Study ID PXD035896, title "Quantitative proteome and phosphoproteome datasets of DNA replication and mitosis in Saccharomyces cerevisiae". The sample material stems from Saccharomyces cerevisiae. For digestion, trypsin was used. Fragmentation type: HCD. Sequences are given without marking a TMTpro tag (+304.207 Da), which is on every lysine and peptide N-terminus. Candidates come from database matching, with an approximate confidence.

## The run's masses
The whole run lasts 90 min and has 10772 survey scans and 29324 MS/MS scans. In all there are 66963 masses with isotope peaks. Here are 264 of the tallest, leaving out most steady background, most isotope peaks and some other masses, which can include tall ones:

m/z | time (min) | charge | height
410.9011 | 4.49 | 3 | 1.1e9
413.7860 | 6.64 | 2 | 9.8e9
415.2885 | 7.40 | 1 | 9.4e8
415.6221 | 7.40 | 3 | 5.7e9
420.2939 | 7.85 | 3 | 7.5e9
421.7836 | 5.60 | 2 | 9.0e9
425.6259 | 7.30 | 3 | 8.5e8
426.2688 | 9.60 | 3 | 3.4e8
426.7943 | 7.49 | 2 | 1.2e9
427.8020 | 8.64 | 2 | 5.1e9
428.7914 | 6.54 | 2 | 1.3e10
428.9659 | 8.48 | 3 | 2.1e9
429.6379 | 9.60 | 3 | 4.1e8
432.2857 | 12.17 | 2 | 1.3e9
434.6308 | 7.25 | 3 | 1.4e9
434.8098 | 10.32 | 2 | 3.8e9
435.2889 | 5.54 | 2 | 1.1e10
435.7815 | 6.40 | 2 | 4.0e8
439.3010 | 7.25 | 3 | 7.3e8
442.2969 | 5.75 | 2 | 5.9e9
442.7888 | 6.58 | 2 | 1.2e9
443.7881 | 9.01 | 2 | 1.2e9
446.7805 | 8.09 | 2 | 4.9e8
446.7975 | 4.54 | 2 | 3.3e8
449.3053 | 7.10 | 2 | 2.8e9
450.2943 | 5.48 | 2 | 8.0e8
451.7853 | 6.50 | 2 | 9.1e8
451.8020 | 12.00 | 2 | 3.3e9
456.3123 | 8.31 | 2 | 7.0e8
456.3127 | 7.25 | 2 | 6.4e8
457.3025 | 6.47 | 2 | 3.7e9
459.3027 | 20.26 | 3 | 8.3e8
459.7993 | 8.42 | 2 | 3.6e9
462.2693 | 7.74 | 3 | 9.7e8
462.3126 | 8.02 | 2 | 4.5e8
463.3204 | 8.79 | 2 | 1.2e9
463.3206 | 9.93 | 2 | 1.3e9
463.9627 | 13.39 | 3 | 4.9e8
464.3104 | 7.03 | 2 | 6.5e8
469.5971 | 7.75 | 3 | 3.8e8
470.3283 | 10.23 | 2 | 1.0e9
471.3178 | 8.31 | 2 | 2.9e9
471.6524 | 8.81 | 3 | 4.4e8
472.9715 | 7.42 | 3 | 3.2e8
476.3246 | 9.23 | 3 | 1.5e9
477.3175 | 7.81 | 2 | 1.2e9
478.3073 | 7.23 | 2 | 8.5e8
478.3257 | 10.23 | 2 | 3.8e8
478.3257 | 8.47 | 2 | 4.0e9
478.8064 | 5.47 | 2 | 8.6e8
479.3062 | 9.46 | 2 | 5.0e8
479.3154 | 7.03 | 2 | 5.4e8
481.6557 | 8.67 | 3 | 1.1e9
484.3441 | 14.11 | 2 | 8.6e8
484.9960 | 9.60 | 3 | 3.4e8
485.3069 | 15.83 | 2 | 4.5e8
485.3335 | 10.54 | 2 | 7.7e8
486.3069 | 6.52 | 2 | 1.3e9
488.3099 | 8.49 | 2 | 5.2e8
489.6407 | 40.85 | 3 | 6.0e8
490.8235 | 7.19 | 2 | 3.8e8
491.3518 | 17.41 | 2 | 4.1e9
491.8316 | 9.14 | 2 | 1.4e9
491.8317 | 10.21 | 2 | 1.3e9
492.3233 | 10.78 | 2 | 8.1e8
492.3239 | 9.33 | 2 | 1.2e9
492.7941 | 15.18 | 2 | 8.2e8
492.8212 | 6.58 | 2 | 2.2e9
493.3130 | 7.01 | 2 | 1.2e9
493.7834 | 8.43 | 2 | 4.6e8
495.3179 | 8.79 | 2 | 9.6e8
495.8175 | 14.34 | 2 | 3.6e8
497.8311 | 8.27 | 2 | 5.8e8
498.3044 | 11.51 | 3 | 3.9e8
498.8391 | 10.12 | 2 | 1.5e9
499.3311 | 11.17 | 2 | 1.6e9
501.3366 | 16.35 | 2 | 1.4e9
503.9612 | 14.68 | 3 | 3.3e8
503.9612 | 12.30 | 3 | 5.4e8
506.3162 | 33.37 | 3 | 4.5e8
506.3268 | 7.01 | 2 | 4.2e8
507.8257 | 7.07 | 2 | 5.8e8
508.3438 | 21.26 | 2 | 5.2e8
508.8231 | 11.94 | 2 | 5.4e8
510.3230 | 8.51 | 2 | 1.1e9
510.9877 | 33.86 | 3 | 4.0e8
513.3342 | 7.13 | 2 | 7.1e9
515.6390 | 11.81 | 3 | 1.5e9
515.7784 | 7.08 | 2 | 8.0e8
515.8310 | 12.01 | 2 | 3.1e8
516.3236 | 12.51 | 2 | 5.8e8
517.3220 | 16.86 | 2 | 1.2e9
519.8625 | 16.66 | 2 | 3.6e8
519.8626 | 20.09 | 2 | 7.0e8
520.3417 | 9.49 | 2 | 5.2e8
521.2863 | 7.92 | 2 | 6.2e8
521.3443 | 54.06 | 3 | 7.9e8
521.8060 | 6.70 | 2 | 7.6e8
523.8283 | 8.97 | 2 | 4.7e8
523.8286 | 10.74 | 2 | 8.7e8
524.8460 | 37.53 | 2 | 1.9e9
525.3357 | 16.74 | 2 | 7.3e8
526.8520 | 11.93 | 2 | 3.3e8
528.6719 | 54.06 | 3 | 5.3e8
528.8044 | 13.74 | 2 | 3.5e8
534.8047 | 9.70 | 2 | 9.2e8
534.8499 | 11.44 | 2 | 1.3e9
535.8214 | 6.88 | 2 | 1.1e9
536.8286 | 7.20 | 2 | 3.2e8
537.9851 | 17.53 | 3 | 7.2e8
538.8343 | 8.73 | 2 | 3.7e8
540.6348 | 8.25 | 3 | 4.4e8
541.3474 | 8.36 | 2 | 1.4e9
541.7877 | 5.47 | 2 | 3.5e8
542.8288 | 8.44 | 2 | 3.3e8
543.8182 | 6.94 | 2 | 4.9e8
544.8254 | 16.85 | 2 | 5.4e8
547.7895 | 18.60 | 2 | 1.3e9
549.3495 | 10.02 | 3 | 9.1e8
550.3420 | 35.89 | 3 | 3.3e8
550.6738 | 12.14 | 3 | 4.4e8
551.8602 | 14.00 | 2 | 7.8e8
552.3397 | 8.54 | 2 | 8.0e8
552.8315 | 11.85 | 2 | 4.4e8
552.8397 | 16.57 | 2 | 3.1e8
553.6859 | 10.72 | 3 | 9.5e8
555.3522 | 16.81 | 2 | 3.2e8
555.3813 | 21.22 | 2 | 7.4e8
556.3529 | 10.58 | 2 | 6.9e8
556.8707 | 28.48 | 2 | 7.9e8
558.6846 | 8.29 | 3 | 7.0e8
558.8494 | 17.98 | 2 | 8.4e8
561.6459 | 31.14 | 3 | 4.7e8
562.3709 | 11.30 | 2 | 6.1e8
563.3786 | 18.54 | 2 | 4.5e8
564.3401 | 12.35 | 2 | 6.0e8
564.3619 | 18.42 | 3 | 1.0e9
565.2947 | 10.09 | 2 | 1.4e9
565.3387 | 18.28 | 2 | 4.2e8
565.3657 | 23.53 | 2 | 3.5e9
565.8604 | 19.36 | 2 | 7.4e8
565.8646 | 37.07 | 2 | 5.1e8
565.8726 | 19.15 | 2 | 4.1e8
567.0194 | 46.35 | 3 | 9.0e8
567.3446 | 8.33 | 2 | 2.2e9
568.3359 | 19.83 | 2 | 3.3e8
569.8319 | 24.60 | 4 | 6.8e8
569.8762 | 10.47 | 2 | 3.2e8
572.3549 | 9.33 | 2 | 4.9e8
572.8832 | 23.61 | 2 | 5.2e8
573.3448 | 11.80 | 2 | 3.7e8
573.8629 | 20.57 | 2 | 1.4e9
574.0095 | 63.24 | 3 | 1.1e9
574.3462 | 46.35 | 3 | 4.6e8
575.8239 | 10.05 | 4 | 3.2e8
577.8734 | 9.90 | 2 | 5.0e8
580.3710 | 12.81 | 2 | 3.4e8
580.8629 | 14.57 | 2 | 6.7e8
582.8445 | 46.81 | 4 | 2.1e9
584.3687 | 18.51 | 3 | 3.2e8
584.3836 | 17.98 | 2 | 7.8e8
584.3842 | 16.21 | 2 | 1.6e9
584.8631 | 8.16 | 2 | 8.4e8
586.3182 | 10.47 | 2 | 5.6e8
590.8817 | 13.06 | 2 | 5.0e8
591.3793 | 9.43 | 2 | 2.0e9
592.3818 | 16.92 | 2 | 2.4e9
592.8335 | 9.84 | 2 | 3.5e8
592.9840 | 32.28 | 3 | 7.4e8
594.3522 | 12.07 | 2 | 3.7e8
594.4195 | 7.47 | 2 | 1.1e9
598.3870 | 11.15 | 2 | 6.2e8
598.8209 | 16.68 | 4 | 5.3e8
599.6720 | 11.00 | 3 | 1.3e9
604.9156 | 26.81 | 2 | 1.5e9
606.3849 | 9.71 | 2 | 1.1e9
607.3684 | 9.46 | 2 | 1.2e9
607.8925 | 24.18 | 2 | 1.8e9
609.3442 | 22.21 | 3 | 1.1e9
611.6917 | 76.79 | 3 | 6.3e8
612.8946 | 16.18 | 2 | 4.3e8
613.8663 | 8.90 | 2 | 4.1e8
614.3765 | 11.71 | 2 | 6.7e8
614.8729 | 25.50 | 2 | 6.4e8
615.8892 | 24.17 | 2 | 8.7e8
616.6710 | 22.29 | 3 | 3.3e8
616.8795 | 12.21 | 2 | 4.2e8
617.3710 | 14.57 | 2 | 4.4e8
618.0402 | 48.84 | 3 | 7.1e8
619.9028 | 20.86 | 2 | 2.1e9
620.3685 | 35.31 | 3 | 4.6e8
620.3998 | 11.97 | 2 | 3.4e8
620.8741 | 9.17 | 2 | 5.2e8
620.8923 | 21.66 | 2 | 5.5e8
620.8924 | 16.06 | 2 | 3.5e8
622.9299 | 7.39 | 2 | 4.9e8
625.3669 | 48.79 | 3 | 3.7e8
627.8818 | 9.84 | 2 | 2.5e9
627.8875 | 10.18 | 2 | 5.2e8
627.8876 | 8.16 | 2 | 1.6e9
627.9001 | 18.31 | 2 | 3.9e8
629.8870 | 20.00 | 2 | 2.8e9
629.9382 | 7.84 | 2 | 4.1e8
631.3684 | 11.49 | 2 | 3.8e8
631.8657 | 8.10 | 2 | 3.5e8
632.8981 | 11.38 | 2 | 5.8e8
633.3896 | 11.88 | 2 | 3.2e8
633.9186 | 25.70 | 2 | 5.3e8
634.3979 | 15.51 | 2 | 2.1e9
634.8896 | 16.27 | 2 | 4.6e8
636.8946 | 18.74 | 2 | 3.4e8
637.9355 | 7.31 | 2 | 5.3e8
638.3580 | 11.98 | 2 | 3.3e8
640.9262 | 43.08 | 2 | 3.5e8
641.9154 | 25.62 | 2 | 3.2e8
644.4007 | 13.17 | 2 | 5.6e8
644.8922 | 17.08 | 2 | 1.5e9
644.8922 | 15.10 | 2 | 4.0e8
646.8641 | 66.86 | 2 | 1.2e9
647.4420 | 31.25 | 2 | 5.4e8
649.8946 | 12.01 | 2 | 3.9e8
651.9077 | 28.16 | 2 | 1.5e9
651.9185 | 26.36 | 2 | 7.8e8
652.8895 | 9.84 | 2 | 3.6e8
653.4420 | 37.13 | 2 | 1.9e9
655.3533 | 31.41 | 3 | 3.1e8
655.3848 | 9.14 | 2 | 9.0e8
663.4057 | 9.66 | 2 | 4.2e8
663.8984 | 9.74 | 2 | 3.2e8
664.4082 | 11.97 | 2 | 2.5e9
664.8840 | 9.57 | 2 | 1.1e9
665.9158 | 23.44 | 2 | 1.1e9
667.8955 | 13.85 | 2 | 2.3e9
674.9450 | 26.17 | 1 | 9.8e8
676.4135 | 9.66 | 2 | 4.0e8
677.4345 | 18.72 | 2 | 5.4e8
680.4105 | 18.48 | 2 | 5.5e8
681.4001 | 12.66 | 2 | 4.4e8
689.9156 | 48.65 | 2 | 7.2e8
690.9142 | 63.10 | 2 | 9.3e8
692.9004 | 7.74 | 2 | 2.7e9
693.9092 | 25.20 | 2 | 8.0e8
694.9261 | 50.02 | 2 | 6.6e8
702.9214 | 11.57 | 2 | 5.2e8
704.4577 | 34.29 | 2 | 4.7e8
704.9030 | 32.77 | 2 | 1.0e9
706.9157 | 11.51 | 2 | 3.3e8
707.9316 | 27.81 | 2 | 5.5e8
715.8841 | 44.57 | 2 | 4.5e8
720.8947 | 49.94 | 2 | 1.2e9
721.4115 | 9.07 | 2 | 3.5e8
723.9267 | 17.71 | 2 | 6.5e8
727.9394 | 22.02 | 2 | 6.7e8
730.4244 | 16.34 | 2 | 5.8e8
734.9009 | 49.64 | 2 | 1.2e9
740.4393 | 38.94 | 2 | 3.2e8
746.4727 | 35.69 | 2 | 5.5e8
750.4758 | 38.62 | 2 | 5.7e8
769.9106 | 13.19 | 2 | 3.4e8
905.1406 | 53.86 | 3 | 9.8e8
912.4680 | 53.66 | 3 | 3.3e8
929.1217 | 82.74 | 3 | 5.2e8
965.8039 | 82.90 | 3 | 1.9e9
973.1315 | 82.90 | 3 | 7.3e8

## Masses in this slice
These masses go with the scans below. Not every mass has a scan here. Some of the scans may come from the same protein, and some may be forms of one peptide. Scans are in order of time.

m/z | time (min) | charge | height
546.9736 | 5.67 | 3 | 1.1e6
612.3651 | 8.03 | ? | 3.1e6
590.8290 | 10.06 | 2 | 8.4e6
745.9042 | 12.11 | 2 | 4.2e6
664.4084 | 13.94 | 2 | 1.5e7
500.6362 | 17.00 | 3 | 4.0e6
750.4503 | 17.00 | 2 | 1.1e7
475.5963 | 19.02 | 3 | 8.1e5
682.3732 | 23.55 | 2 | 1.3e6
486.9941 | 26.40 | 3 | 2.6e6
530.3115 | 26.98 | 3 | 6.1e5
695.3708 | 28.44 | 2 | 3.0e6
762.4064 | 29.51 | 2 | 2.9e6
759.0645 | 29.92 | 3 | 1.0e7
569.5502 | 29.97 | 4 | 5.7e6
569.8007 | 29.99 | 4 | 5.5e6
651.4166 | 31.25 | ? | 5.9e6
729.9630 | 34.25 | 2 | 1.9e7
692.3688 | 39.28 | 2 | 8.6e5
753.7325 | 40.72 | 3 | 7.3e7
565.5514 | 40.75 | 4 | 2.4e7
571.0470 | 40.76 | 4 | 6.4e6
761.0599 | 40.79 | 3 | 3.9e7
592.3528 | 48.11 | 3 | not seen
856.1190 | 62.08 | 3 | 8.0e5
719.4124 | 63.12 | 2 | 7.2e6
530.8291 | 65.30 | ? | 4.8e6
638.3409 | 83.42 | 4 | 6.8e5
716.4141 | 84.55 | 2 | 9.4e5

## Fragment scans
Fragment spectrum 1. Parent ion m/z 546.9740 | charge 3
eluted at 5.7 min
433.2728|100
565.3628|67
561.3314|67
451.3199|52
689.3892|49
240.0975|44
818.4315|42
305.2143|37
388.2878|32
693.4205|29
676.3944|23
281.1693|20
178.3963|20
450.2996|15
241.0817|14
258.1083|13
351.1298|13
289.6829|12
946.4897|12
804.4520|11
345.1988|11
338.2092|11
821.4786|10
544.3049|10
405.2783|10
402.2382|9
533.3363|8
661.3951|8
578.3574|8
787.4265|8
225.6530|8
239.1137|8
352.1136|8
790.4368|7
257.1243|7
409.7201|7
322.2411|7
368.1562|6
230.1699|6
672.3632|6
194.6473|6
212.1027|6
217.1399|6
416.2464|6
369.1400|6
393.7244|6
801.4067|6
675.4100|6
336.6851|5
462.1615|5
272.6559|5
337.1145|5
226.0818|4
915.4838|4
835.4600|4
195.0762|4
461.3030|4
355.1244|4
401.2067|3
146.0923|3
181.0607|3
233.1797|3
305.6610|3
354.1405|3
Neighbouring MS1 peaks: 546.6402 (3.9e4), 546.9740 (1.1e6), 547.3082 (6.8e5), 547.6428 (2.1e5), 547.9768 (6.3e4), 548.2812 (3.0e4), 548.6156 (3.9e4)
Likeliest peptide: QQQEQQNK (high)
From: tRNA-aminoacylation cofactor ARC1 (ARC1, P46672)
Assigned peaks: 240.0975 = int QE-H2O; 257.1243 = int QQ; 258.1083 = int QE; 305.2143 = intact tag; 405.2783 = a1; 433.2728 = b1; 451.3199 = y1; 533.3363 = a2; 544.3049 = b2-NH3; 561.3314 = b2; 565.3628 = y2; 661.3951 = a3; 672.3632 = b3-NH3; 675.4100 = y3-H2O; 676.3944 = y3-NH3; 689.3892 = b3; 693.4205 = y3; 790.4368 = a4; 801.4067 = b4-NH3; 804.4520 = y4-NH3; 818.4315 = b4; 821.4786 = y4; 946.4897 = b5

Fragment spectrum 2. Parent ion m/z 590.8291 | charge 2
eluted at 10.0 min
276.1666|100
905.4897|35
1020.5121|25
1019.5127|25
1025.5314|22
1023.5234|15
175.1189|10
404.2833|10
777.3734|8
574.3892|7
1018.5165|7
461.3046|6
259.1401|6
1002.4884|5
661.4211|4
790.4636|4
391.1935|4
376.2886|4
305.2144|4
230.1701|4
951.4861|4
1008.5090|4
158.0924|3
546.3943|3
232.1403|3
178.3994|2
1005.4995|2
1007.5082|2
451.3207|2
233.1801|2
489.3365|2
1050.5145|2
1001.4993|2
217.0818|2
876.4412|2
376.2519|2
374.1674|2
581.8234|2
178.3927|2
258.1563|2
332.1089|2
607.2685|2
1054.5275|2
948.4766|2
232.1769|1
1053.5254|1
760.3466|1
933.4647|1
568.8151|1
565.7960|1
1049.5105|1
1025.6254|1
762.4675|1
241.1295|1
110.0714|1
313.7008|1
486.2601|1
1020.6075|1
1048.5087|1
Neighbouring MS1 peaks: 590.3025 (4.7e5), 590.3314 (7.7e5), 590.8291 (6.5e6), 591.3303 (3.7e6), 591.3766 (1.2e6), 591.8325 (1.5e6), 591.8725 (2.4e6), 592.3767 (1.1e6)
Likeliest peptide: VGISEDTR (high)
From: RNA exonuclease 4 (REX4, Q08237)
Assigned peaks: 158.0924 = y1-NH3; 175.1189 = y1; 217.0818 = int SE; 258.1563 = y2-H2O; 259.1401 = y2-NH3; 276.1666 = y2; 305.2144 = intact tag; 332.1089 = int SED; 374.1674 = y3-NH3; 376.2886 = a1; 391.1935 = y3; 404.2833 = b1; 461.3046 = b2; 546.3943 = a3; 574.3892 = b3; 581.8234 = prec-H2O²⁺; 607.2685 = y5; 661.4211 = b4; 760.3466 = y7-NH3; 762.4675 = a5; 777.3734 = y7; 790.4636 = b5; 905.4897 = b6

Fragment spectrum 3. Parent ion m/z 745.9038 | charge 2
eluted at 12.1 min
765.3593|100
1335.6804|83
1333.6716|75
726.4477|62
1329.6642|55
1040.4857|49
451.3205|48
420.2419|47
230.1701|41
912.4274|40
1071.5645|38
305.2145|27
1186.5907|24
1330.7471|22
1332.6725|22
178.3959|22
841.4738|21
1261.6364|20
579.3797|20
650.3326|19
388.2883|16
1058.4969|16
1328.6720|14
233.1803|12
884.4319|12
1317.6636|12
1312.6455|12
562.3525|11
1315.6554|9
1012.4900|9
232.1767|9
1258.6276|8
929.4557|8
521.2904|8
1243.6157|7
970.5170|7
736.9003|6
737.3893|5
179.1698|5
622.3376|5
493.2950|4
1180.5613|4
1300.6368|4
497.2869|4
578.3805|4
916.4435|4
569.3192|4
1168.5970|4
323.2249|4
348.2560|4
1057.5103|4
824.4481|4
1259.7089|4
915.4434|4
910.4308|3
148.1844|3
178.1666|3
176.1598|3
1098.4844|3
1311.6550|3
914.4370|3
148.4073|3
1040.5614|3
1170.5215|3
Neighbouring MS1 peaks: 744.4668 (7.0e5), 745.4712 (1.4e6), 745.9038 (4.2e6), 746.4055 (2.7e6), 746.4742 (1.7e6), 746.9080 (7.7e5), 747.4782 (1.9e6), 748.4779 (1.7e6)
Likeliest peptide: DTEDFQK (high)
From: Ribonucleoside-diphosphate reductase small chain 2 (RNR4, P49723)
Assigned peaks: 305.2145 = intact tag; 420.2419 = b1; 451.3205 = y1; 493.2950 = a2; 521.2904 = b2; 562.3525 = y2-NH3; 579.3797 = y2; 622.3376 = a3; 650.3326 = b3; 726.4477 = y3; 736.9003 = prec-H2O²⁺; 737.3893 = prec-NH3²⁺; 765.3593 = b4; 824.4481 = y4-NH3; 841.4738 = y4; 884.4319 = a5; 912.4274 = b5; 970.5170 = y5; 1012.4900 = a6; 1040.4857 = b6; 1071.5645 = y6

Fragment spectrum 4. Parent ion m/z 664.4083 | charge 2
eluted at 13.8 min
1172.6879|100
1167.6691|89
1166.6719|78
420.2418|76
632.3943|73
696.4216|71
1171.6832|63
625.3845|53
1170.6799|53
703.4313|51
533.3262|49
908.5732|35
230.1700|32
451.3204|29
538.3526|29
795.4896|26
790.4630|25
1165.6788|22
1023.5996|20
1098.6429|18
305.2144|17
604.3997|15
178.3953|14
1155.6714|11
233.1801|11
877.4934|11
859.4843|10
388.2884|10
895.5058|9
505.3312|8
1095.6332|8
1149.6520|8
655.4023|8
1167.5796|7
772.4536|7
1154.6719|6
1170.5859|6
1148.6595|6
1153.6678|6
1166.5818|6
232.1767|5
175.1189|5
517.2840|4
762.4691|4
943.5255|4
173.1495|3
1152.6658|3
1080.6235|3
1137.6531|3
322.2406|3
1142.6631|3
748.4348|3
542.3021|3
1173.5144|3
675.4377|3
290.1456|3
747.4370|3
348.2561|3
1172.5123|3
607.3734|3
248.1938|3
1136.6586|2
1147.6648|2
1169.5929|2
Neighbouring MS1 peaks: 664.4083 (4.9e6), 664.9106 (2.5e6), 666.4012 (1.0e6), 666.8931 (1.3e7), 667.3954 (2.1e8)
Likeliest peptide: DLVASSK (high)
From: tRNA-aminoacylation cofactor ARC1 (ARC1, P46672)
Assigned peaks: 305.2144 = intact tag; 420.2418 = b1; 451.3204 = y1; 505.3312 = a2; 533.3262 = b2; 538.3526 = y2; 604.3997 = a3; 607.3734 = y3-H2O; 625.3845 = y3; 632.3943 = b3; 655.4023 = prec-H2O²⁺; 675.4377 = a4; 696.4216 = y4; 703.4313 = b4; 762.4691 = a5; 772.4536 = b5-H2O; 790.4630 = b5; 795.4896 = y5; 859.4843 = b6-H2O; 877.4934 = b6; 908.5732 = y6

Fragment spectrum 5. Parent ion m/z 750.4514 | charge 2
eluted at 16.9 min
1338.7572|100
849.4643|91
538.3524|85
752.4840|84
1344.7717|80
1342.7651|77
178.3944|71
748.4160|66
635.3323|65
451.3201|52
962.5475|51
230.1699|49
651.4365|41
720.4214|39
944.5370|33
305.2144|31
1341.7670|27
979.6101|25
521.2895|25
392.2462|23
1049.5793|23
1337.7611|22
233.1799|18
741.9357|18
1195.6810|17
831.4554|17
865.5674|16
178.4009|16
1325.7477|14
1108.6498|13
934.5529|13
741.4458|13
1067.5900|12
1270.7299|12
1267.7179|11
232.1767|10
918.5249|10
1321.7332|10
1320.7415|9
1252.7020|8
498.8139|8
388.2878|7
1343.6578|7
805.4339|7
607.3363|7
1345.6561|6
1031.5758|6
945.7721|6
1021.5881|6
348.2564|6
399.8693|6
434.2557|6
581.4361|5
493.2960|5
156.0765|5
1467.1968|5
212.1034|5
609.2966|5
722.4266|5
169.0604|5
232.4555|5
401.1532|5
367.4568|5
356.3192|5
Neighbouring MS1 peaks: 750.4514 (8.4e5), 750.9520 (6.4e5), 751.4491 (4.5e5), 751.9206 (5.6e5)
Likeliest peptide: SENITISK (high)
From: Peptidyl-prolyl cis-trans isomerase ESS1 (ESS1, P22696)
Assigned peaks: 305.2144 = intact tag; 392.2462 = b1; 451.3201 = y1; 493.2960 = a2; 521.2895 = b2; 538.3524 = y2; 607.3363 = a3; 635.3323 = b3; 651.4365 = y3; 720.4214 = a4; 741.4458 = prec-H2O²⁺; 741.9357 = prec-NH3²⁺; 748.4160 = b4; 752.4840 = y4; 831.4554 = b5-H2O; 849.4643 = b5; 865.5674 = y5; 934.5529 = a6; 944.5370 = b6-H2O; 962.5475 = b6; 979.6101 = y6; 1021.5881 = a7; 1031.5758 = b7-H2O; 1049.5793 = b7; 1108.6498 = y7

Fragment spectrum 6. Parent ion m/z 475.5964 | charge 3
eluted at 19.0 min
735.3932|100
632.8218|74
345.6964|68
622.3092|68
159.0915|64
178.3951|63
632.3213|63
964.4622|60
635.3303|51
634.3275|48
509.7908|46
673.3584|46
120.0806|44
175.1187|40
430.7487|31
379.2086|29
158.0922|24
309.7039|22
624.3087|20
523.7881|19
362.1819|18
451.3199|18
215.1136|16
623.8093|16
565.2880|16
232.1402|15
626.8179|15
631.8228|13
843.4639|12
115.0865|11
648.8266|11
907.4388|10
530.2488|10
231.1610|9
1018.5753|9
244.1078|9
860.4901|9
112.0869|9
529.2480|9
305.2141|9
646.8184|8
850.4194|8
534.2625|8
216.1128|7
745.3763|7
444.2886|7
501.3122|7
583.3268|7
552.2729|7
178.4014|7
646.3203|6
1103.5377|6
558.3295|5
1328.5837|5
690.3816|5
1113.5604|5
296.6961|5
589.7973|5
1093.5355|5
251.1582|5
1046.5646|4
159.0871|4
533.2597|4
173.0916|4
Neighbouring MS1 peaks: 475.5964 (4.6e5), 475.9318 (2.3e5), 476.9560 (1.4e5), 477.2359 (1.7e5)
Likeliest peptide: RGGDLGWFGR (high)
From: Peptidyl-prolyl cis-trans isomerase ESS1 (ESS1, P22696)
Assigned peaks: 112.0869 = imm(R-NH3); 120.0806 = imm(F); 158.0922 = y1-NH3; 159.0915 = imm(W); 175.1187 = y1; 215.1136 = y2-NH3; 216.1128 = int GW-CO; 231.1610 = b1²⁺; 232.1402 = y2; 244.1078 = int GW; 251.1582 = b2-NH3²⁺; 305.2141 = intact tag; 345.6964 = b4²⁺; 362.1819 = y3-NH3; 379.2086 = y3; 430.7487 = b6²⁺; 501.3122 = b2-NH3; 523.7881 = b7²⁺; 558.3295 = b3-NH3; 565.2880 = y4; 622.3092 = y5; 673.3584 = b4-NH3; 690.3816 = b4; 735.3932 = y6; 843.4639 = b6-NH3; 850.4194 = y7; 860.4901 = b6; 907.4388 = y8; 964.4622 = y9; 1018.5753 = a7; 1046.5646 = b7

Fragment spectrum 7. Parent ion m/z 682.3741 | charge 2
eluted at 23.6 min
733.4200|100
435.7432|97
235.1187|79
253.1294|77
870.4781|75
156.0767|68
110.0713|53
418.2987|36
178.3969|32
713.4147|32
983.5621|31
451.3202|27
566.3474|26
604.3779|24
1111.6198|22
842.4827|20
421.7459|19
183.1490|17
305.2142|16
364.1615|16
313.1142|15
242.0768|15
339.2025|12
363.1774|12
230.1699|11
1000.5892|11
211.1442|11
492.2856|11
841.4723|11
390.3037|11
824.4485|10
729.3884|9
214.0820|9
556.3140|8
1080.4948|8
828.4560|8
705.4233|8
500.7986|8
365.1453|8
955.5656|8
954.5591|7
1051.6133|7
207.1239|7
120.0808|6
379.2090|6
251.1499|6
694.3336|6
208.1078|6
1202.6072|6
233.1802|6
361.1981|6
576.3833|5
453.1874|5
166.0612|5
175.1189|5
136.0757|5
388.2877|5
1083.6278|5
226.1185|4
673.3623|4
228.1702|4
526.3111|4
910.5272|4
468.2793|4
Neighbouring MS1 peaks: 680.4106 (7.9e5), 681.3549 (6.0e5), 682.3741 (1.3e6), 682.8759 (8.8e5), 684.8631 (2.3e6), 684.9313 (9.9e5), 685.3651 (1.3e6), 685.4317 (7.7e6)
Likeliest peptide: IWEHLQPH (high)
From: tRNA-aminoacylation cofactor ARC1 (ARC1, P46672)
Assigned peaks: 110.0713 = imm(H); 156.0767 = y1; 226.1185 = int QP; 235.1187 = y2-H2O; 251.1499 = int HL; 253.1294 = y2; 305.2142 = intact tag; 339.2025 = int LQP; 363.1774 = y3-H2O; 364.1615 = y3-NH3; 379.2090 = int HLQ; 390.3037 = a1; 418.2987 = b1; 435.7432 = b4²⁺; 453.1874 = int WEH; 492.2856 = b5²⁺; 556.3140 = b6²⁺; 576.3833 = a2; 604.3779 = b2; 705.4233 = a3; 733.4200 = b3; 842.4827 = a4; 870.4781 = b4; 955.5656 = a5; 983.5621 = b5; 1083.6278 = a6; 1111.6198 = b6

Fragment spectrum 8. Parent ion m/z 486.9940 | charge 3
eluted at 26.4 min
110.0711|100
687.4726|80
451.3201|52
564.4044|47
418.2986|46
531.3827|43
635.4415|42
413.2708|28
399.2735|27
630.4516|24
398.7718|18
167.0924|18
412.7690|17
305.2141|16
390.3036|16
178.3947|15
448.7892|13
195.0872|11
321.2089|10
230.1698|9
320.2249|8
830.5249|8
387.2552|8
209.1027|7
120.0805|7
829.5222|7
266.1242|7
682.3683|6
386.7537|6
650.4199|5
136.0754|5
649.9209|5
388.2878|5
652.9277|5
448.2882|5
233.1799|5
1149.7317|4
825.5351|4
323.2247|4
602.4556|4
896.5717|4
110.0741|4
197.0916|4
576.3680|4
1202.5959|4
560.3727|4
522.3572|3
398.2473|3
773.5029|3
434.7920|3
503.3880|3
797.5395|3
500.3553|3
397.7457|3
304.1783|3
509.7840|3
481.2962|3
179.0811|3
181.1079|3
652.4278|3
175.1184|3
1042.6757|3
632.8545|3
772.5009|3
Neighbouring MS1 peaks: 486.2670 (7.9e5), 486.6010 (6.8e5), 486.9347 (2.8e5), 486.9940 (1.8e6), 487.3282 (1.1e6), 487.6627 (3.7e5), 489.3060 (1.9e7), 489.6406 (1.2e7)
Likeliest peptide: ILVGHALK (high)
From: RNA exonuclease 4 (REX4, Q08237)
Assigned peaks: 110.0711 = imm(H); 167.0924 = int GH-CO; 181.1079 = int HA-CO; 195.0872 = int GH; 209.1027 = int HA; 266.1242 = int GHA; 305.2141 = intact tag; 386.7537 = y4²⁺; 390.3036 = a1; 412.7690 = b5²⁺; 418.2986 = b1; 448.2882 = b6²⁺; 451.3201 = y1; 503.3880 = a2; 531.3827 = b2; 564.4044 = y2; 602.4556 = a3; 630.4516 = b3; 635.4415 = y3; 687.4726 = b4; 772.5009 = y4; 829.5222 = y5

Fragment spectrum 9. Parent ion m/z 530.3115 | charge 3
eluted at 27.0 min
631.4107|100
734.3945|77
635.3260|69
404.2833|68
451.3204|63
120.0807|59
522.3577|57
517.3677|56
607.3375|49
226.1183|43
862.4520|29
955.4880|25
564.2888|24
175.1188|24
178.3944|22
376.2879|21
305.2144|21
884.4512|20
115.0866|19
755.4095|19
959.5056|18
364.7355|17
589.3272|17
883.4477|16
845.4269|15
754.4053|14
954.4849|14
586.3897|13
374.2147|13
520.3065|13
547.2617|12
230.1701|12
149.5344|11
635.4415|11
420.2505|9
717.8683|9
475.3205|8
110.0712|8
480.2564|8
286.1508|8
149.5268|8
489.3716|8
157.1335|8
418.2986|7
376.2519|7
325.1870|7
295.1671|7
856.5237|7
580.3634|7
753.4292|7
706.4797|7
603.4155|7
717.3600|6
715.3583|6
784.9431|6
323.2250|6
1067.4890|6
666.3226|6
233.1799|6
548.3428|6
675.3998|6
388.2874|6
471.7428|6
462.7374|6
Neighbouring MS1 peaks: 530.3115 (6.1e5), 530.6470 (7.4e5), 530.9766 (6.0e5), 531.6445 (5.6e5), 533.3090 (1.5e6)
Likeliest peptide: TNSFEALAK (high)
From: Peptidyl-prolyl cis-trans isomerase ESS1 (ESS1, P22696)
Assigned peaks: 120.0807 = imm(F); 305.2144 = intact tag; 451.3204 = y1; 520.3065 = b2; 522.3577 = y2; 589.3272 = b3-H2O; 607.3375 = b3; 635.4415 = y3; 706.4797 = y4; 754.4053 = b4; 883.4477 = b5; 954.4849 = b6

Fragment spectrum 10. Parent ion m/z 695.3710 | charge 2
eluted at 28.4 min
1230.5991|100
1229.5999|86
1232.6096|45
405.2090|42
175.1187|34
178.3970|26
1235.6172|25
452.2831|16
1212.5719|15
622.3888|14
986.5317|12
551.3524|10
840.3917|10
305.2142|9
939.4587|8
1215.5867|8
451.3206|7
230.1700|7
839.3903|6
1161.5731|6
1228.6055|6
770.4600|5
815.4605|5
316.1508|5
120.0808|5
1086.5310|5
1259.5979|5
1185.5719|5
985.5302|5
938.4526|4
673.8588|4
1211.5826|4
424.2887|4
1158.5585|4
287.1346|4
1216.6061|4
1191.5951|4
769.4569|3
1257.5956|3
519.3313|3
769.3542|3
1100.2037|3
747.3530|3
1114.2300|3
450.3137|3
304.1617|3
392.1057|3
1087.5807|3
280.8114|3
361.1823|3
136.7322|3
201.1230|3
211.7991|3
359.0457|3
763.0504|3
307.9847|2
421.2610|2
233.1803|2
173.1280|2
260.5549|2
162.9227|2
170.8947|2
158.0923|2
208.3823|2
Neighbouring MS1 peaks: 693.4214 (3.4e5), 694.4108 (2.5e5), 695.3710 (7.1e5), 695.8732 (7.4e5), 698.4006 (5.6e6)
Likeliest peptide: FVDYSGLER (low)
From: Uncharacterized protein YJL043W (YJL043W, P47053), if the peptide is right
Assigned peaks: 120.0808 = imm(F); 158.0923 = y1-NH3; 175.1187 = y1; 287.1346 = y2-NH3; 304.1617 = y2; 305.2142 = intact tag; 424.2887 = a1; 452.2831 = b1; 551.3524 = b2; 839.3903 = y7; 938.4526 = y8

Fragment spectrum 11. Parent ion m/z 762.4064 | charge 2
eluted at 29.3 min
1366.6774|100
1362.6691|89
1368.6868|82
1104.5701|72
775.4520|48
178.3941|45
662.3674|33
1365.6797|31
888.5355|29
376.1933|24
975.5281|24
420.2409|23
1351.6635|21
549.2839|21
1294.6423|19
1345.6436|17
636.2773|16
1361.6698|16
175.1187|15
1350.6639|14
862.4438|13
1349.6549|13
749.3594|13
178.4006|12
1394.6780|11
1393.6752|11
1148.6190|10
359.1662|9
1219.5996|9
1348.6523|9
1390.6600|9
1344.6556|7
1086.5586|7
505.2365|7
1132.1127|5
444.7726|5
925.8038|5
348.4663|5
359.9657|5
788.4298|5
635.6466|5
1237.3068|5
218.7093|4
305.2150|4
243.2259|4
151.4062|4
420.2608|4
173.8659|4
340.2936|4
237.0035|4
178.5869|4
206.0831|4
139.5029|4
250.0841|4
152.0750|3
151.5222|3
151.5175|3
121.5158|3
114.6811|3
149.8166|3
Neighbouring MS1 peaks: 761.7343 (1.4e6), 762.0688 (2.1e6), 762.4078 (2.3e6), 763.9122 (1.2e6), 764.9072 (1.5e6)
Likeliest peptide: DEILLMENSR (high)
From: Ribonucleoside-diphosphate reductase small chain 2 (RNR4, P49723)
Assigned peaks: 175.1187 = y1; 305.2150 = intact tag; 359.1662 = y3-NH3; 376.1933 = y3; 420.2409 = b1; 505.2365 = y4; 549.2839 = b2; 636.2773 = y5; 662.3674 = b3; 749.3594 = y6; 775.4520 = b4; 862.4438 = y7; 888.5355 = b5; 975.5281 = y8; 1086.5586 = y9-H2O; 1104.5701 = y9; 1148.6190 = b7

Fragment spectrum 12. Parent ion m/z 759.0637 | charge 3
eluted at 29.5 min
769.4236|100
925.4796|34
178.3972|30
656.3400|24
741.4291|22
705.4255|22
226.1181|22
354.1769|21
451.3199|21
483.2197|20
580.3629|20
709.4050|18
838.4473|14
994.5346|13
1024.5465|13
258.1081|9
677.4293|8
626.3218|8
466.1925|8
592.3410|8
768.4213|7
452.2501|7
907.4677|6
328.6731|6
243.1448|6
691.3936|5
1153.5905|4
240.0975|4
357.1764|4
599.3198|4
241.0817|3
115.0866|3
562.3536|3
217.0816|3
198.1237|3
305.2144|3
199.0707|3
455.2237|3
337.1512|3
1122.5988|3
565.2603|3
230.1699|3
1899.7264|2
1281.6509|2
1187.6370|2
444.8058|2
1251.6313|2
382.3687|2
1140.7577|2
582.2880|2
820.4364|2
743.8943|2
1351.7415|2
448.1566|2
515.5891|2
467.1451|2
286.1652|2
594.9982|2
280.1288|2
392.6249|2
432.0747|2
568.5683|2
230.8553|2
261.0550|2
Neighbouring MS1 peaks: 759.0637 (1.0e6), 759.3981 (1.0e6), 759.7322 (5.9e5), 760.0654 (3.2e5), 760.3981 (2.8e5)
Likeliest peptide: M[Oxidation]FGLPQQEVSEEEK (high)
From: Mitochondrial import receptor subunit TOM5 (TOM5, P80967)
Assigned peaks: 198.1237 = int PQ-CO; 199.0707 = int SE-H2O; 217.0816 = int SE; 226.1181 = int PQ; 240.0975 = int QE-H2O; 258.1081 = int QE; 305.2144 = intact tag; 354.1769 = int PQQ; 357.1764 = int QEV; 451.3199 = y1; 452.2501 = b1; 483.2197 = int PQQE; 562.3536 = y2-H2O; 580.3629 = y2; 582.2880 = int PQQEV; 592.3410 = b3-CH4SO; 599.3198 = b2; 656.3400 = b3; 691.3936 = y3-H2O; 705.4255 = b4-CH4SO; 709.4050 = y3; 741.4291 = a4; 769.4236 = b4; 820.4364 = y4-H2O; 838.4473 = y4; 907.4677 = y5-H2O; 925.4796 = y5; 994.5346 = b6; 1024.5465 = y6; 1122.5988 = b7; 1153.5905 = y7; 1187.6370 = b8-CH4SO; 1251.6313 = b8; 1281.6509 = y8

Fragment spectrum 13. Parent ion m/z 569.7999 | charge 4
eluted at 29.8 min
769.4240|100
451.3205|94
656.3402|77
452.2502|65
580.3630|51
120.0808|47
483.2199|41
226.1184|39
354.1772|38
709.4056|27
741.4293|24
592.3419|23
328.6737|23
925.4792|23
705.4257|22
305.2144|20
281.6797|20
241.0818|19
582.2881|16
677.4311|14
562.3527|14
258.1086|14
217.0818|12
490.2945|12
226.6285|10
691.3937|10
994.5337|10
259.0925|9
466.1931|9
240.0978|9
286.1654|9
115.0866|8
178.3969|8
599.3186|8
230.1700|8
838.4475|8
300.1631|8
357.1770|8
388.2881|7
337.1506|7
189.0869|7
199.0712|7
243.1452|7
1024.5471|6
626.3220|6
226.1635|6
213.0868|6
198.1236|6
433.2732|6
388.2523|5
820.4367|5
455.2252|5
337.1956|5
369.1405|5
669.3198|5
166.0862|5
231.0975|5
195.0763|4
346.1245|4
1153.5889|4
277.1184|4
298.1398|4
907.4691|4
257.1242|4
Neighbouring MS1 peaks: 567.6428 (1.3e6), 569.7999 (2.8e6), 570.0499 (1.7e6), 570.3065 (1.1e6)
Likeliest peptide: M[Oxidation]FGLPQQEVSEEEK picked at isotope +1 (high)
From: Mitochondrial import receptor subunit TOM5 (TOM5, P80967)
Assigned peaks: 120.0808 = imm(F); 189.0869 = int SE-CO; 198.1236 = int PQ-CO; 199.0712 = int SE-H2O; 217.0818 = int SE; 226.1184 = int PQ; 226.1635 = y1²⁺; 231.0975 = int EE-CO; 240.0978 = int QE-H2O; 241.0818 = int EE-H2O; 257.1242 = int QQ; 258.1086 = int QE; 259.0925 = int EE; 281.6797 = y2-H2O²⁺; 305.2144 = intact tag; 346.1245 = int SEE; 354.1772 = int PQQ; 357.1770 = int QEV; 451.3205 = y1; 452.2502 = b1; 483.2199 = int PQQE; 562.3527 = y2-H2O; 580.3630 = y2; 582.2881 = int PQQEV; 592.3419 = b3-CH4SO; 599.3186 = b2; 656.3402 = b3; 669.3198 = int PQQEVS; 691.3937 = y3-H2O; 705.4257 = b4-CH4SO; 709.4056 = y3; 741.4293 = a4; 769.4240 = b4; 820.4367 = y4-H2O; 838.4475 = y4; 907.4691 = y5-H2O; 925.4792 = y5; 994.5337 = b6; 1024.5471 = y6; 1153.5889 = y7

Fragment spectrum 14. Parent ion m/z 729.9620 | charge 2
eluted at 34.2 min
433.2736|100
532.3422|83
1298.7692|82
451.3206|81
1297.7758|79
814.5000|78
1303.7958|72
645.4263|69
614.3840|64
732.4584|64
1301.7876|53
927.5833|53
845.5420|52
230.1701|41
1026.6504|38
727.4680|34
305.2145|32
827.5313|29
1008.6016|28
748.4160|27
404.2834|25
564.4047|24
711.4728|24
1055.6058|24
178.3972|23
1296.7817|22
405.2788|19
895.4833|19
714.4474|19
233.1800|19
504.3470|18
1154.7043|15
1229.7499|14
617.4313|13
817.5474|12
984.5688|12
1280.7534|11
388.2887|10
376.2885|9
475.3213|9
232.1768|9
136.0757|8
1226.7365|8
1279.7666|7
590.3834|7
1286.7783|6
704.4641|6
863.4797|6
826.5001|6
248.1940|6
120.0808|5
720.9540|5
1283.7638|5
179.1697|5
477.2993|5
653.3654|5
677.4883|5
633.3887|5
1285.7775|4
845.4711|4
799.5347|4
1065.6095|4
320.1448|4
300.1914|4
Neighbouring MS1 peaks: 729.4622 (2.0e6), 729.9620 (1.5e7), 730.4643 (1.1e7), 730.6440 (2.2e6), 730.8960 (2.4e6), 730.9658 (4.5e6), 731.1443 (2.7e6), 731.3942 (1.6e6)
Likeliest peptide: QVLSLYK (high)
From: Protein ISD11 (ISD11, Q6Q560)
Assigned peaks: 136.0757 = imm(Y); 300.1914 = int VLS; 305.2145 = intact tag; 405.2788 = a1; 433.2736 = b1; 451.3206 = y1; 504.3470 = a2; 532.3422 = b2; 614.3840 = y2; 617.4313 = a3; 645.4263 = b3; 704.4641 = a4; 714.4474 = b4-H2O; 720.9540 = prec-H2O²⁺; 727.4680 = y3; 732.4584 = b4; 814.5000 = y4; 817.5474 = a5; 827.5313 = b5-H2O; 845.5420 = b5; 927.5833 = y5; 1008.6016 = b6; 1026.6504 = y6

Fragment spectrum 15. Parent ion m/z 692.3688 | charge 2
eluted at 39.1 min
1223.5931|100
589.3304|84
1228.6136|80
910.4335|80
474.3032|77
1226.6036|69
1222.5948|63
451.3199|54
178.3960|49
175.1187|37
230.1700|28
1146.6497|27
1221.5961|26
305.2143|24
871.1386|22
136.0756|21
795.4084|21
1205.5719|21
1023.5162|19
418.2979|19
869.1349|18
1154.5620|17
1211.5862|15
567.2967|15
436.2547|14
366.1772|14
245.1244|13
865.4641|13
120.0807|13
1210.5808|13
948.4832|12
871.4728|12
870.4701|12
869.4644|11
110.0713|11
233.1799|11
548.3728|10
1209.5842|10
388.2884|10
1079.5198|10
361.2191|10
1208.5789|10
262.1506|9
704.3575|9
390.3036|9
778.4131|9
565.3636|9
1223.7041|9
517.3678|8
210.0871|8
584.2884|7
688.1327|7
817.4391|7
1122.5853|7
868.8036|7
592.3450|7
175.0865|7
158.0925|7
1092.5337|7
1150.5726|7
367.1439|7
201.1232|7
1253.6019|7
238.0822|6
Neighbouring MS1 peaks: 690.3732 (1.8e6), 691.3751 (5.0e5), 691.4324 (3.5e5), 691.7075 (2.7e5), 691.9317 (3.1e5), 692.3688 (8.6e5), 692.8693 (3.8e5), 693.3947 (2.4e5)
Likeliest peptide: not identified

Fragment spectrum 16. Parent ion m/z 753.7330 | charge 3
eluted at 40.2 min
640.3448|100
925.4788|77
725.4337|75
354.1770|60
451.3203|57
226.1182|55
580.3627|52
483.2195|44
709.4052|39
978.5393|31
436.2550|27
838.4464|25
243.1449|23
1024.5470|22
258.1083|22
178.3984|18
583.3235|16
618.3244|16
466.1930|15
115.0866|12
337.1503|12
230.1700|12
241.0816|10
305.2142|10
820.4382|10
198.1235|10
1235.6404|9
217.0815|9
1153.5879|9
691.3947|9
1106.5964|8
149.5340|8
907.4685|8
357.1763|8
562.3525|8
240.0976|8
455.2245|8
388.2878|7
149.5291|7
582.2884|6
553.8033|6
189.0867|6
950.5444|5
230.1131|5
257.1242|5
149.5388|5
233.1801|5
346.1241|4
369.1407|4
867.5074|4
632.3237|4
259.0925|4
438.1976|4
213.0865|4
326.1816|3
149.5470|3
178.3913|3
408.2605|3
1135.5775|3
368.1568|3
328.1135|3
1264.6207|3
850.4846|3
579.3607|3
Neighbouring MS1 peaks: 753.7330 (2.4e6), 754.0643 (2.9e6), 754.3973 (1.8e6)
Relative to scan 12, this peptide measures about 15.99 Da lighter. Shared peaks include scan 12's y1, y2, y3, y4, y5, y6 and y7. Shifted by that mass: scan 12's b1 to 436.2550, b2 to 583.3235, b3 to 640.3448, b6 to 978.5393, b7 to 1106.5964.
Likeliest peptide: MFGLPQQEVSEEEK (high)
From: Mitochondrial import receptor subunit TOM5 (TOM5, P80967)
Assigned peaks: 189.0867 = int SE-CO; 198.1235 = int PQ-CO; 217.0815 = int SE; 226.1182 = int PQ; 230.1131 = int QE-CO; 240.0976 = int QE-H2O; 241.0816 = int EE-H2O; 257.1242 = int QQ; 258.1083 = int QE; 259.0925 = int EE; 305.2142 = intact tag; 328.1135 = int SEE-H2O; 346.1241 = int SEE; 354.1770 = int PQQ; 357.1763 = int QEV; 408.2605 = a1; 436.2550 = b1; 451.3203 = y1; 483.2195 = int PQQE; 562.3525 = y2-H2O; 580.3627 = y2; 582.2884 = int PQQEV; 583.3235 = b2; 632.3237 = y8-H2O²⁺; 640.3448 = b3; 691.3947 = y3-H2O; 709.4052 = y3; 820.4382 = y4-H2O; 838.4464 = y4; 850.4846 = b5; 907.4685 = y5-H2O; 925.4788 = y5; 950.5444 = a6; 978.5393 = b6; 1024.5470 = y6; 1106.5964 = b7; 1135.5775 = y7-H2O; 1153.5879 = y7; 1235.6404 = b8; 1264.6207 = y8-NH3

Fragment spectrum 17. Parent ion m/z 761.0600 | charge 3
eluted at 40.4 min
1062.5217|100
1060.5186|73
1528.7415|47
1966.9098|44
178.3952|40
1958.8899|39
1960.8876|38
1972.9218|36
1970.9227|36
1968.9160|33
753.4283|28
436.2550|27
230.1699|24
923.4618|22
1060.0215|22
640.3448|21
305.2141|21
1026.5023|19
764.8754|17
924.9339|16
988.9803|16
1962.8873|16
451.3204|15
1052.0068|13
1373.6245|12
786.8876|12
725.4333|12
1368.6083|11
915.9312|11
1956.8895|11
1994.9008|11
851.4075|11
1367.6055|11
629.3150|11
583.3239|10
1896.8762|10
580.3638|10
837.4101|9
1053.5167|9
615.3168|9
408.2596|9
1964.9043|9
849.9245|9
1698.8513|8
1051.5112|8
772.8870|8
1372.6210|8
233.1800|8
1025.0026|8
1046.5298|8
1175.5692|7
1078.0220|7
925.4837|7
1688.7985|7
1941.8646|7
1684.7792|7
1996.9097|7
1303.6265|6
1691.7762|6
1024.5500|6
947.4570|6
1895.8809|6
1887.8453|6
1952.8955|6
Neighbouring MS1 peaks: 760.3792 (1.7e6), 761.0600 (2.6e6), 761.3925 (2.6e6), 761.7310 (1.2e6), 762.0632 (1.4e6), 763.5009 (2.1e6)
Compared with scan 16, this peptide measures about 21.98 Da heavier. Shared peaks include scan 16's b1, b2, b3, y1, y2, y5 and y6. Shifted by that mass: scan 16's y7 to 1175.5692.
Likeliest peptide: MFGLPQQEVSEEEK with a sodium ion in place of a proton (+21.982 Da) (unlocalised) (fairly high)
From: Mitochondrial import receptor subunit TOM5 (TOM5, P80967)
Assigned peaks: 305.2141 = intact tag; 408.2596 = a1; 436.2550 = b1; 451.3204 = y1; 580.3638 = y2; 583.3239 = b2; 640.3448 = b3; 725.4333 = a4; 753.4283 = b4; 764.8754 = y10²⁺; 849.9245 = y12²⁺; 923.4618 = y13²⁺; 925.4837 = y5; 1024.5500 = y6; 1175.5692 = y7; 1303.6265 = y8; 1528.7415 = y10; 1684.7792 = b12-NH3; 1698.8513 = y12

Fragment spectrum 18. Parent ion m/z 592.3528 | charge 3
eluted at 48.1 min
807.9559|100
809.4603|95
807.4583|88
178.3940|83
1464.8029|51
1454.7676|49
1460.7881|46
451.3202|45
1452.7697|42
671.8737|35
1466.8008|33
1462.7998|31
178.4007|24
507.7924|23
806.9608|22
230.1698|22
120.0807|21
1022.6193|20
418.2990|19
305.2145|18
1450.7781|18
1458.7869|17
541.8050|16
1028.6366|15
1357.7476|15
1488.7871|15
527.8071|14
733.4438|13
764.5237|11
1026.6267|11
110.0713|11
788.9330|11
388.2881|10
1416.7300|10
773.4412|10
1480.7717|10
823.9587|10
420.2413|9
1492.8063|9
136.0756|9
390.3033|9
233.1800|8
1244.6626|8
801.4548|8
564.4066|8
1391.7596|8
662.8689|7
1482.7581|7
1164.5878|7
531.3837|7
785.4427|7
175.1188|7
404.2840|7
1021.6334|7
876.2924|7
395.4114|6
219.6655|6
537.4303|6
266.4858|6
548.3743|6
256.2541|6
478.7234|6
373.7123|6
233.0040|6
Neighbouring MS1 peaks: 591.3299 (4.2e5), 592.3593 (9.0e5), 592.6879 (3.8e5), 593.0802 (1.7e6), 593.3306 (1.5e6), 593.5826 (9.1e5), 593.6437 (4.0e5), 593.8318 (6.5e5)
Likeliest peptide: no confident match

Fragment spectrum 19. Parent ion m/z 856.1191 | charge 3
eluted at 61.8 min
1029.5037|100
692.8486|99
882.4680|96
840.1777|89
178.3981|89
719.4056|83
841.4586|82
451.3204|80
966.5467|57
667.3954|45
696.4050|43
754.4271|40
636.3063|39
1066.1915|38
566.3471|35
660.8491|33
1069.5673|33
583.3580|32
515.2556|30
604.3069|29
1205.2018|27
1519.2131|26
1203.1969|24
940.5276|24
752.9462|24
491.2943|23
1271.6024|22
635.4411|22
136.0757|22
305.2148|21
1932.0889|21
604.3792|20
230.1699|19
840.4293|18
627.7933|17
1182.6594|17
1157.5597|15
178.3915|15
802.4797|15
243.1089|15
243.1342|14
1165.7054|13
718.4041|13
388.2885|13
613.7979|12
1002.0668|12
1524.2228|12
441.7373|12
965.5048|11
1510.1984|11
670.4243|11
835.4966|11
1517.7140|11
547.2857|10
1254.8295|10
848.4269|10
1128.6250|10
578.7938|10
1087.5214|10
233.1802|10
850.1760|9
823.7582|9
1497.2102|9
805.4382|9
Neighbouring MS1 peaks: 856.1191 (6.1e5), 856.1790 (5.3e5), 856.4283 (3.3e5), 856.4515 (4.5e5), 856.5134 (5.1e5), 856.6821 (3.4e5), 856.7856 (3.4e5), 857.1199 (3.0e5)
Likeliest peptide: WIDYM[Oxidation]QNLLEVSSTDK (high)
From: tRNA-aminoacylation cofactor ARC1 (ARC1, P46672)
Assigned peaks: 136.0757 = imm(Y); 243.1089 = int QN; 243.1342 = int LE; 305.2148 = intact tag; 451.3204 = y1; 491.2943 = b1; 566.3471 = y2; 604.3792 = b2; 667.3954 = y3; 719.4056 = b3; 754.4271 = y4; 841.4586 = y5; 882.4680 = b4; 940.5276 = y6; 965.5048 = b5-CH4SO; 1029.5037 = b5; 1069.5673 = y7; 1157.5597 = b6; 1182.6594 = y8; 1271.6024 = b7

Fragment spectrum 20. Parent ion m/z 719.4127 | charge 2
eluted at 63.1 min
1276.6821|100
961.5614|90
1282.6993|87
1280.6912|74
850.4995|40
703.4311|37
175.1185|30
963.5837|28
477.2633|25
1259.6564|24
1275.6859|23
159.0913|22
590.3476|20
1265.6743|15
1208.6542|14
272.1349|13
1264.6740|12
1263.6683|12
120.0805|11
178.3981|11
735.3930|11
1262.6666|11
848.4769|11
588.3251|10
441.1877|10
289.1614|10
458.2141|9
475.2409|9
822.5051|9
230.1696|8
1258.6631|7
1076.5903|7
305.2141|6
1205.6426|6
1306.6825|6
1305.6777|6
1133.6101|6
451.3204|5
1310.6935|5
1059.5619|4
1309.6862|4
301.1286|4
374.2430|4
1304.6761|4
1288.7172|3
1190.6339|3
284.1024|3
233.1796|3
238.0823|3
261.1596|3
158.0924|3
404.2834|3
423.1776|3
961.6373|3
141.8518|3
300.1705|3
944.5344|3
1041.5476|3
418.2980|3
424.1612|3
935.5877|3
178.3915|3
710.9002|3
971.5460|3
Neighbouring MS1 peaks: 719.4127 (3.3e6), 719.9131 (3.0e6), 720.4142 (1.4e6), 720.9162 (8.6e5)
Likeliest peptide: GDILFLWNR (high)
From: Signal peptidase complex catalytic subunit SEC11 (SEC11, P15367)
Assigned peaks: 120.0805 = imm(F); 158.0924 = y1-NH3; 159.0913 = imm(W); 175.1185 = y1; 261.1596 = int LF; 272.1349 = y2-NH3; 289.1614 = y2; 300.1705 = int LW; 301.1286 = int WN; 305.2141 = intact tag; 374.2430 = int ILF; 458.2141 = y3-NH3; 475.2409 = y3; 477.2633 = b2; 588.3251 = y4; 590.3476 = b3; 703.4311 = b4; 710.9002 = prec-NH3²⁺; 735.3930 = y5; 822.5051 = a5; 848.4769 = y6; 850.4995 = b5; 935.5877 = a6; 944.5344 = y7-NH3; 961.5614 = y7; 963.5837 = b6; 1059.5619 = y8-NH3; 1076.5903 = y8

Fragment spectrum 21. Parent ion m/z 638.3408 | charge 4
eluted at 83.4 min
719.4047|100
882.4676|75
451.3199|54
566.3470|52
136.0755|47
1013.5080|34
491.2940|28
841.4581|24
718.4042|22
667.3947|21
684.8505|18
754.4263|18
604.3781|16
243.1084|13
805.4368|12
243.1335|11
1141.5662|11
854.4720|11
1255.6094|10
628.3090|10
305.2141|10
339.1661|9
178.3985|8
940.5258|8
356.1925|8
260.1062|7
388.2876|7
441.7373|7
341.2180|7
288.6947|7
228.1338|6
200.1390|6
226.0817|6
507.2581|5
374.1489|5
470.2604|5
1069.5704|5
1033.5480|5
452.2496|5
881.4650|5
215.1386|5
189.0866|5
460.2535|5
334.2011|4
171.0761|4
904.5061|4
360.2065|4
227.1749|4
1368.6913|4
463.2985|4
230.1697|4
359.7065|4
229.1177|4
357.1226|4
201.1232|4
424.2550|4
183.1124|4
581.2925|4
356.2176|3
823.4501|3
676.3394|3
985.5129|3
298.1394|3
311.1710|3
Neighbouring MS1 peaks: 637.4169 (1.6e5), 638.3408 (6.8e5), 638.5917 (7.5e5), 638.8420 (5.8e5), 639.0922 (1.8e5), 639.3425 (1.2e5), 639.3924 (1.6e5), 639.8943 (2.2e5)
Compared with scan 19, this peptide measures about 16.00 Da lighter. Shared peaks include that scan's b4, y1, y2, y3, y4, y5, y6 and y7. Shifted by that mass: that scan's b5 to 1013.5080, b6 to 1141.5662, b7 to 1255.6094.
Likeliest peptide: WIDYMQNLLEVSSTDK (high)
From: tRNA-aminoacylation cofactor ARC1 (ARC1, P46672)
Assigned peaks: 136.0755 = imm(Y); 171.0761 = int ST-H2O; 189.0866 = int ST; 200.1390 = int NL-CO; 201.1232 = int ID-CO; 215.1386 = int LE-CO; 227.1749 = int LL; 228.1338 = int NL; 229.1177 = int ID; 243.1084 = int QN; 243.1335 = int LE; 260.1062 = int MQ; 305.2141 = intact tag; 334.2011 = y3²⁺; 341.2180 = int NLL; 356.1925 = int QNL; 356.2176 = int LLE; 374.1489 = int MQN; 451.3199 = y1; 463.2985 = a1; 470.2604 = int NLLE; 491.2940 = b1; 566.3470 = y2; 604.3781 = b2; 667.3947 = y3; 719.4047 = b3; 754.4263 = y4; 823.4501 = y5-H2O; 841.4581 = y5; 854.4720 = a4; 882.4676 = b4; 940.5258 = y6; 985.5129 = a5; 1013.5080 = b5; 1069.5704 = y7; 1141.5662 = b6; 1255.6094 = b7; 1368.6913 = b8

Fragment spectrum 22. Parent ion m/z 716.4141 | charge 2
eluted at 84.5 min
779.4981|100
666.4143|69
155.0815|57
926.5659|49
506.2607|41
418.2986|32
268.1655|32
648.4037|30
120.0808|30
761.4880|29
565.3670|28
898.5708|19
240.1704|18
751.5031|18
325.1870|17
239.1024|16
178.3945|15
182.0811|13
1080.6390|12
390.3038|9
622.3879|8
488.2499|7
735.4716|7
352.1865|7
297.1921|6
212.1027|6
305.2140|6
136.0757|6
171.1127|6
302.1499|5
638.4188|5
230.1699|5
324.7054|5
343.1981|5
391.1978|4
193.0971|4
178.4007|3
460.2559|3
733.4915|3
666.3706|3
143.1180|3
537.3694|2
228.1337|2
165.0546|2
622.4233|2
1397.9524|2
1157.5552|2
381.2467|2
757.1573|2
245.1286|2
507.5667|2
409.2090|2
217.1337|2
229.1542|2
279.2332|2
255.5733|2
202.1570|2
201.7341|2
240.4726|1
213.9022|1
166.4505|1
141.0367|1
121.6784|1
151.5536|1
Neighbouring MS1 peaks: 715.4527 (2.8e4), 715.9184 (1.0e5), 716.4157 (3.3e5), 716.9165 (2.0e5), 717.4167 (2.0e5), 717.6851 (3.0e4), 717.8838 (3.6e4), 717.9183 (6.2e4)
Likeliest peptide: LFTLFPGLGY (high)
From: Mitochondrial GTP/GDP carrier protein 1 (GGC1, P38988)
Assigned peaks: 120.0808 = imm(F); 136.0757 = imm(Y); 143.1180 = int GL-CO; 155.0815 = int PG; 171.1127 = int GL; 182.0811 = y1; 217.1337 = int FP-CO; 228.1337 = int GLG; 239.1024 = y2; 245.1286 = int FP; 268.1655 = int PGL; 302.1499 = int FPG; 305.2140 = intact tag; 325.1870 = int PGLG; 352.1865 = y3; 390.3038 = a1; 391.1978 = y4-H2O; 409.2090 = y4; 418.2986 = b1; 506.2607 = y5; 537.3694 = a2; 565.3670 = b2; 638.4188 = a3; 648.4037 = b3-H2O; 666.4143 = b3; 751.5031 = a4; 761.4880 = b4-H2O; 779.4981 = b4; 898.5708 = a5; 926.5659 = b5; 1080.6390 = b7

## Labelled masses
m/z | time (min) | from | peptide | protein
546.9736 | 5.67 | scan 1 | QQQEQQNK | ARC1
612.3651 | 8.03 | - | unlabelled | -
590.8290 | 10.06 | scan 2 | VGISEDTR | REX4
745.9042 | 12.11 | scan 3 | DTEDFQK | RNR4
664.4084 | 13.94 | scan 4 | DLVASSK | ARC1
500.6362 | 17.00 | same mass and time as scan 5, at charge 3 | SENITISK | ESS1
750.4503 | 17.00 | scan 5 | SENITISK | ESS1
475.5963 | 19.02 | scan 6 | RGGDLGWFGR | ESS1
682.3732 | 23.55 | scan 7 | IWEHLQPH | ARC1
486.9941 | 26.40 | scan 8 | ILVGHALK | REX4
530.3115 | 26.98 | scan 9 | TNSFEALAK | ESS1
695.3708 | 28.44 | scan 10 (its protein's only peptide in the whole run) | FVDYSGLER (only a guess) | YJL043W, if the peptide is right (rests on one peptide)
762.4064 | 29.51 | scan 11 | DEILLMENSR | RNR4
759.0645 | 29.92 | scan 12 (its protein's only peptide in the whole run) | M[Oxidation]FGLPQQEVSEEEK | TOM5 (rests on one peptide)
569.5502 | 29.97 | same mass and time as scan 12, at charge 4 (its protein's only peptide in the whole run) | M[Oxidation]FGLPQQEVSEEEK | TOM5 (rests on one peptide)
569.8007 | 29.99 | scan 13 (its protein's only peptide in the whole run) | M[Oxidation]FGLPQQEVSEEEK picked at isotope +1 | TOM5 (rests on one peptide)
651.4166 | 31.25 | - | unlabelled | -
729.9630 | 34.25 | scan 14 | QVLSLYK | ISD11
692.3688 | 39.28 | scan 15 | unlabelled | -
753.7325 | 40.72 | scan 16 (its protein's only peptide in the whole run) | MFGLPQQEVSEEEK | TOM5 (rests on one peptide)
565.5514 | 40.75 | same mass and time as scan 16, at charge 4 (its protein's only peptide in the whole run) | MFGLPQQEVSEEEK | TOM5 (rests on one peptide)
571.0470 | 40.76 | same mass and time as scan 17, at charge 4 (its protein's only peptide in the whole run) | MFGLPQQEVSEEEK with a sodium ion in place of a proton (+21.982 Da); the site is not settled | TOM5 (rests on one peptide)
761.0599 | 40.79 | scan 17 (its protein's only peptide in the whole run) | MFGLPQQEVSEEEK with a sodium ion in place of a proton (+21.982 Da) (unlocalised) | TOM5 (rests on one peptide)
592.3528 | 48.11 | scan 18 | unlabelled | -
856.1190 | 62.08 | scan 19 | WIDYM[Oxidation]QNLLEVSSTDK | ARC1
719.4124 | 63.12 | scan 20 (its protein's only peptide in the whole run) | GDILFLWNR | SEC11 (rests on one peptide)
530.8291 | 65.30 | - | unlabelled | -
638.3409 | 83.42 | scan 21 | WIDYMQNLLEVSSTDK | ARC1
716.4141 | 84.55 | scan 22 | LFTLFPGLGY | GGC1

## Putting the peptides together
- Scans 1, 4, 7, 19 and 21: 4 peptides of tRNA-aminoacylation cofactor ARC1 (ARC1, P46672). These scans cover residues 80-86, 101-116, 192-199 and 326-333 of its 376 residues.
- Scans 2 and 8: 2 peptides of RNA exonuclease 4 (REX4, Q08237). These scans cover residues 102-109 and 200-207 of its 289 residues.
- Scans 3 and 11: 2 peptides of Ribonucleoside-diphosphate reductase small chain 2 (RNR4, P49723). These scans cover residues 24-33 and 67-73 of its 345 residues.
- Scans 5, 6 and 9: 3 peptides of Peptidyl-prolyl cis-trans isomerase ESS1 (ESS1, P22696). These scans cover residues 80-87, 107-115 and 125-134 of its 170 residues.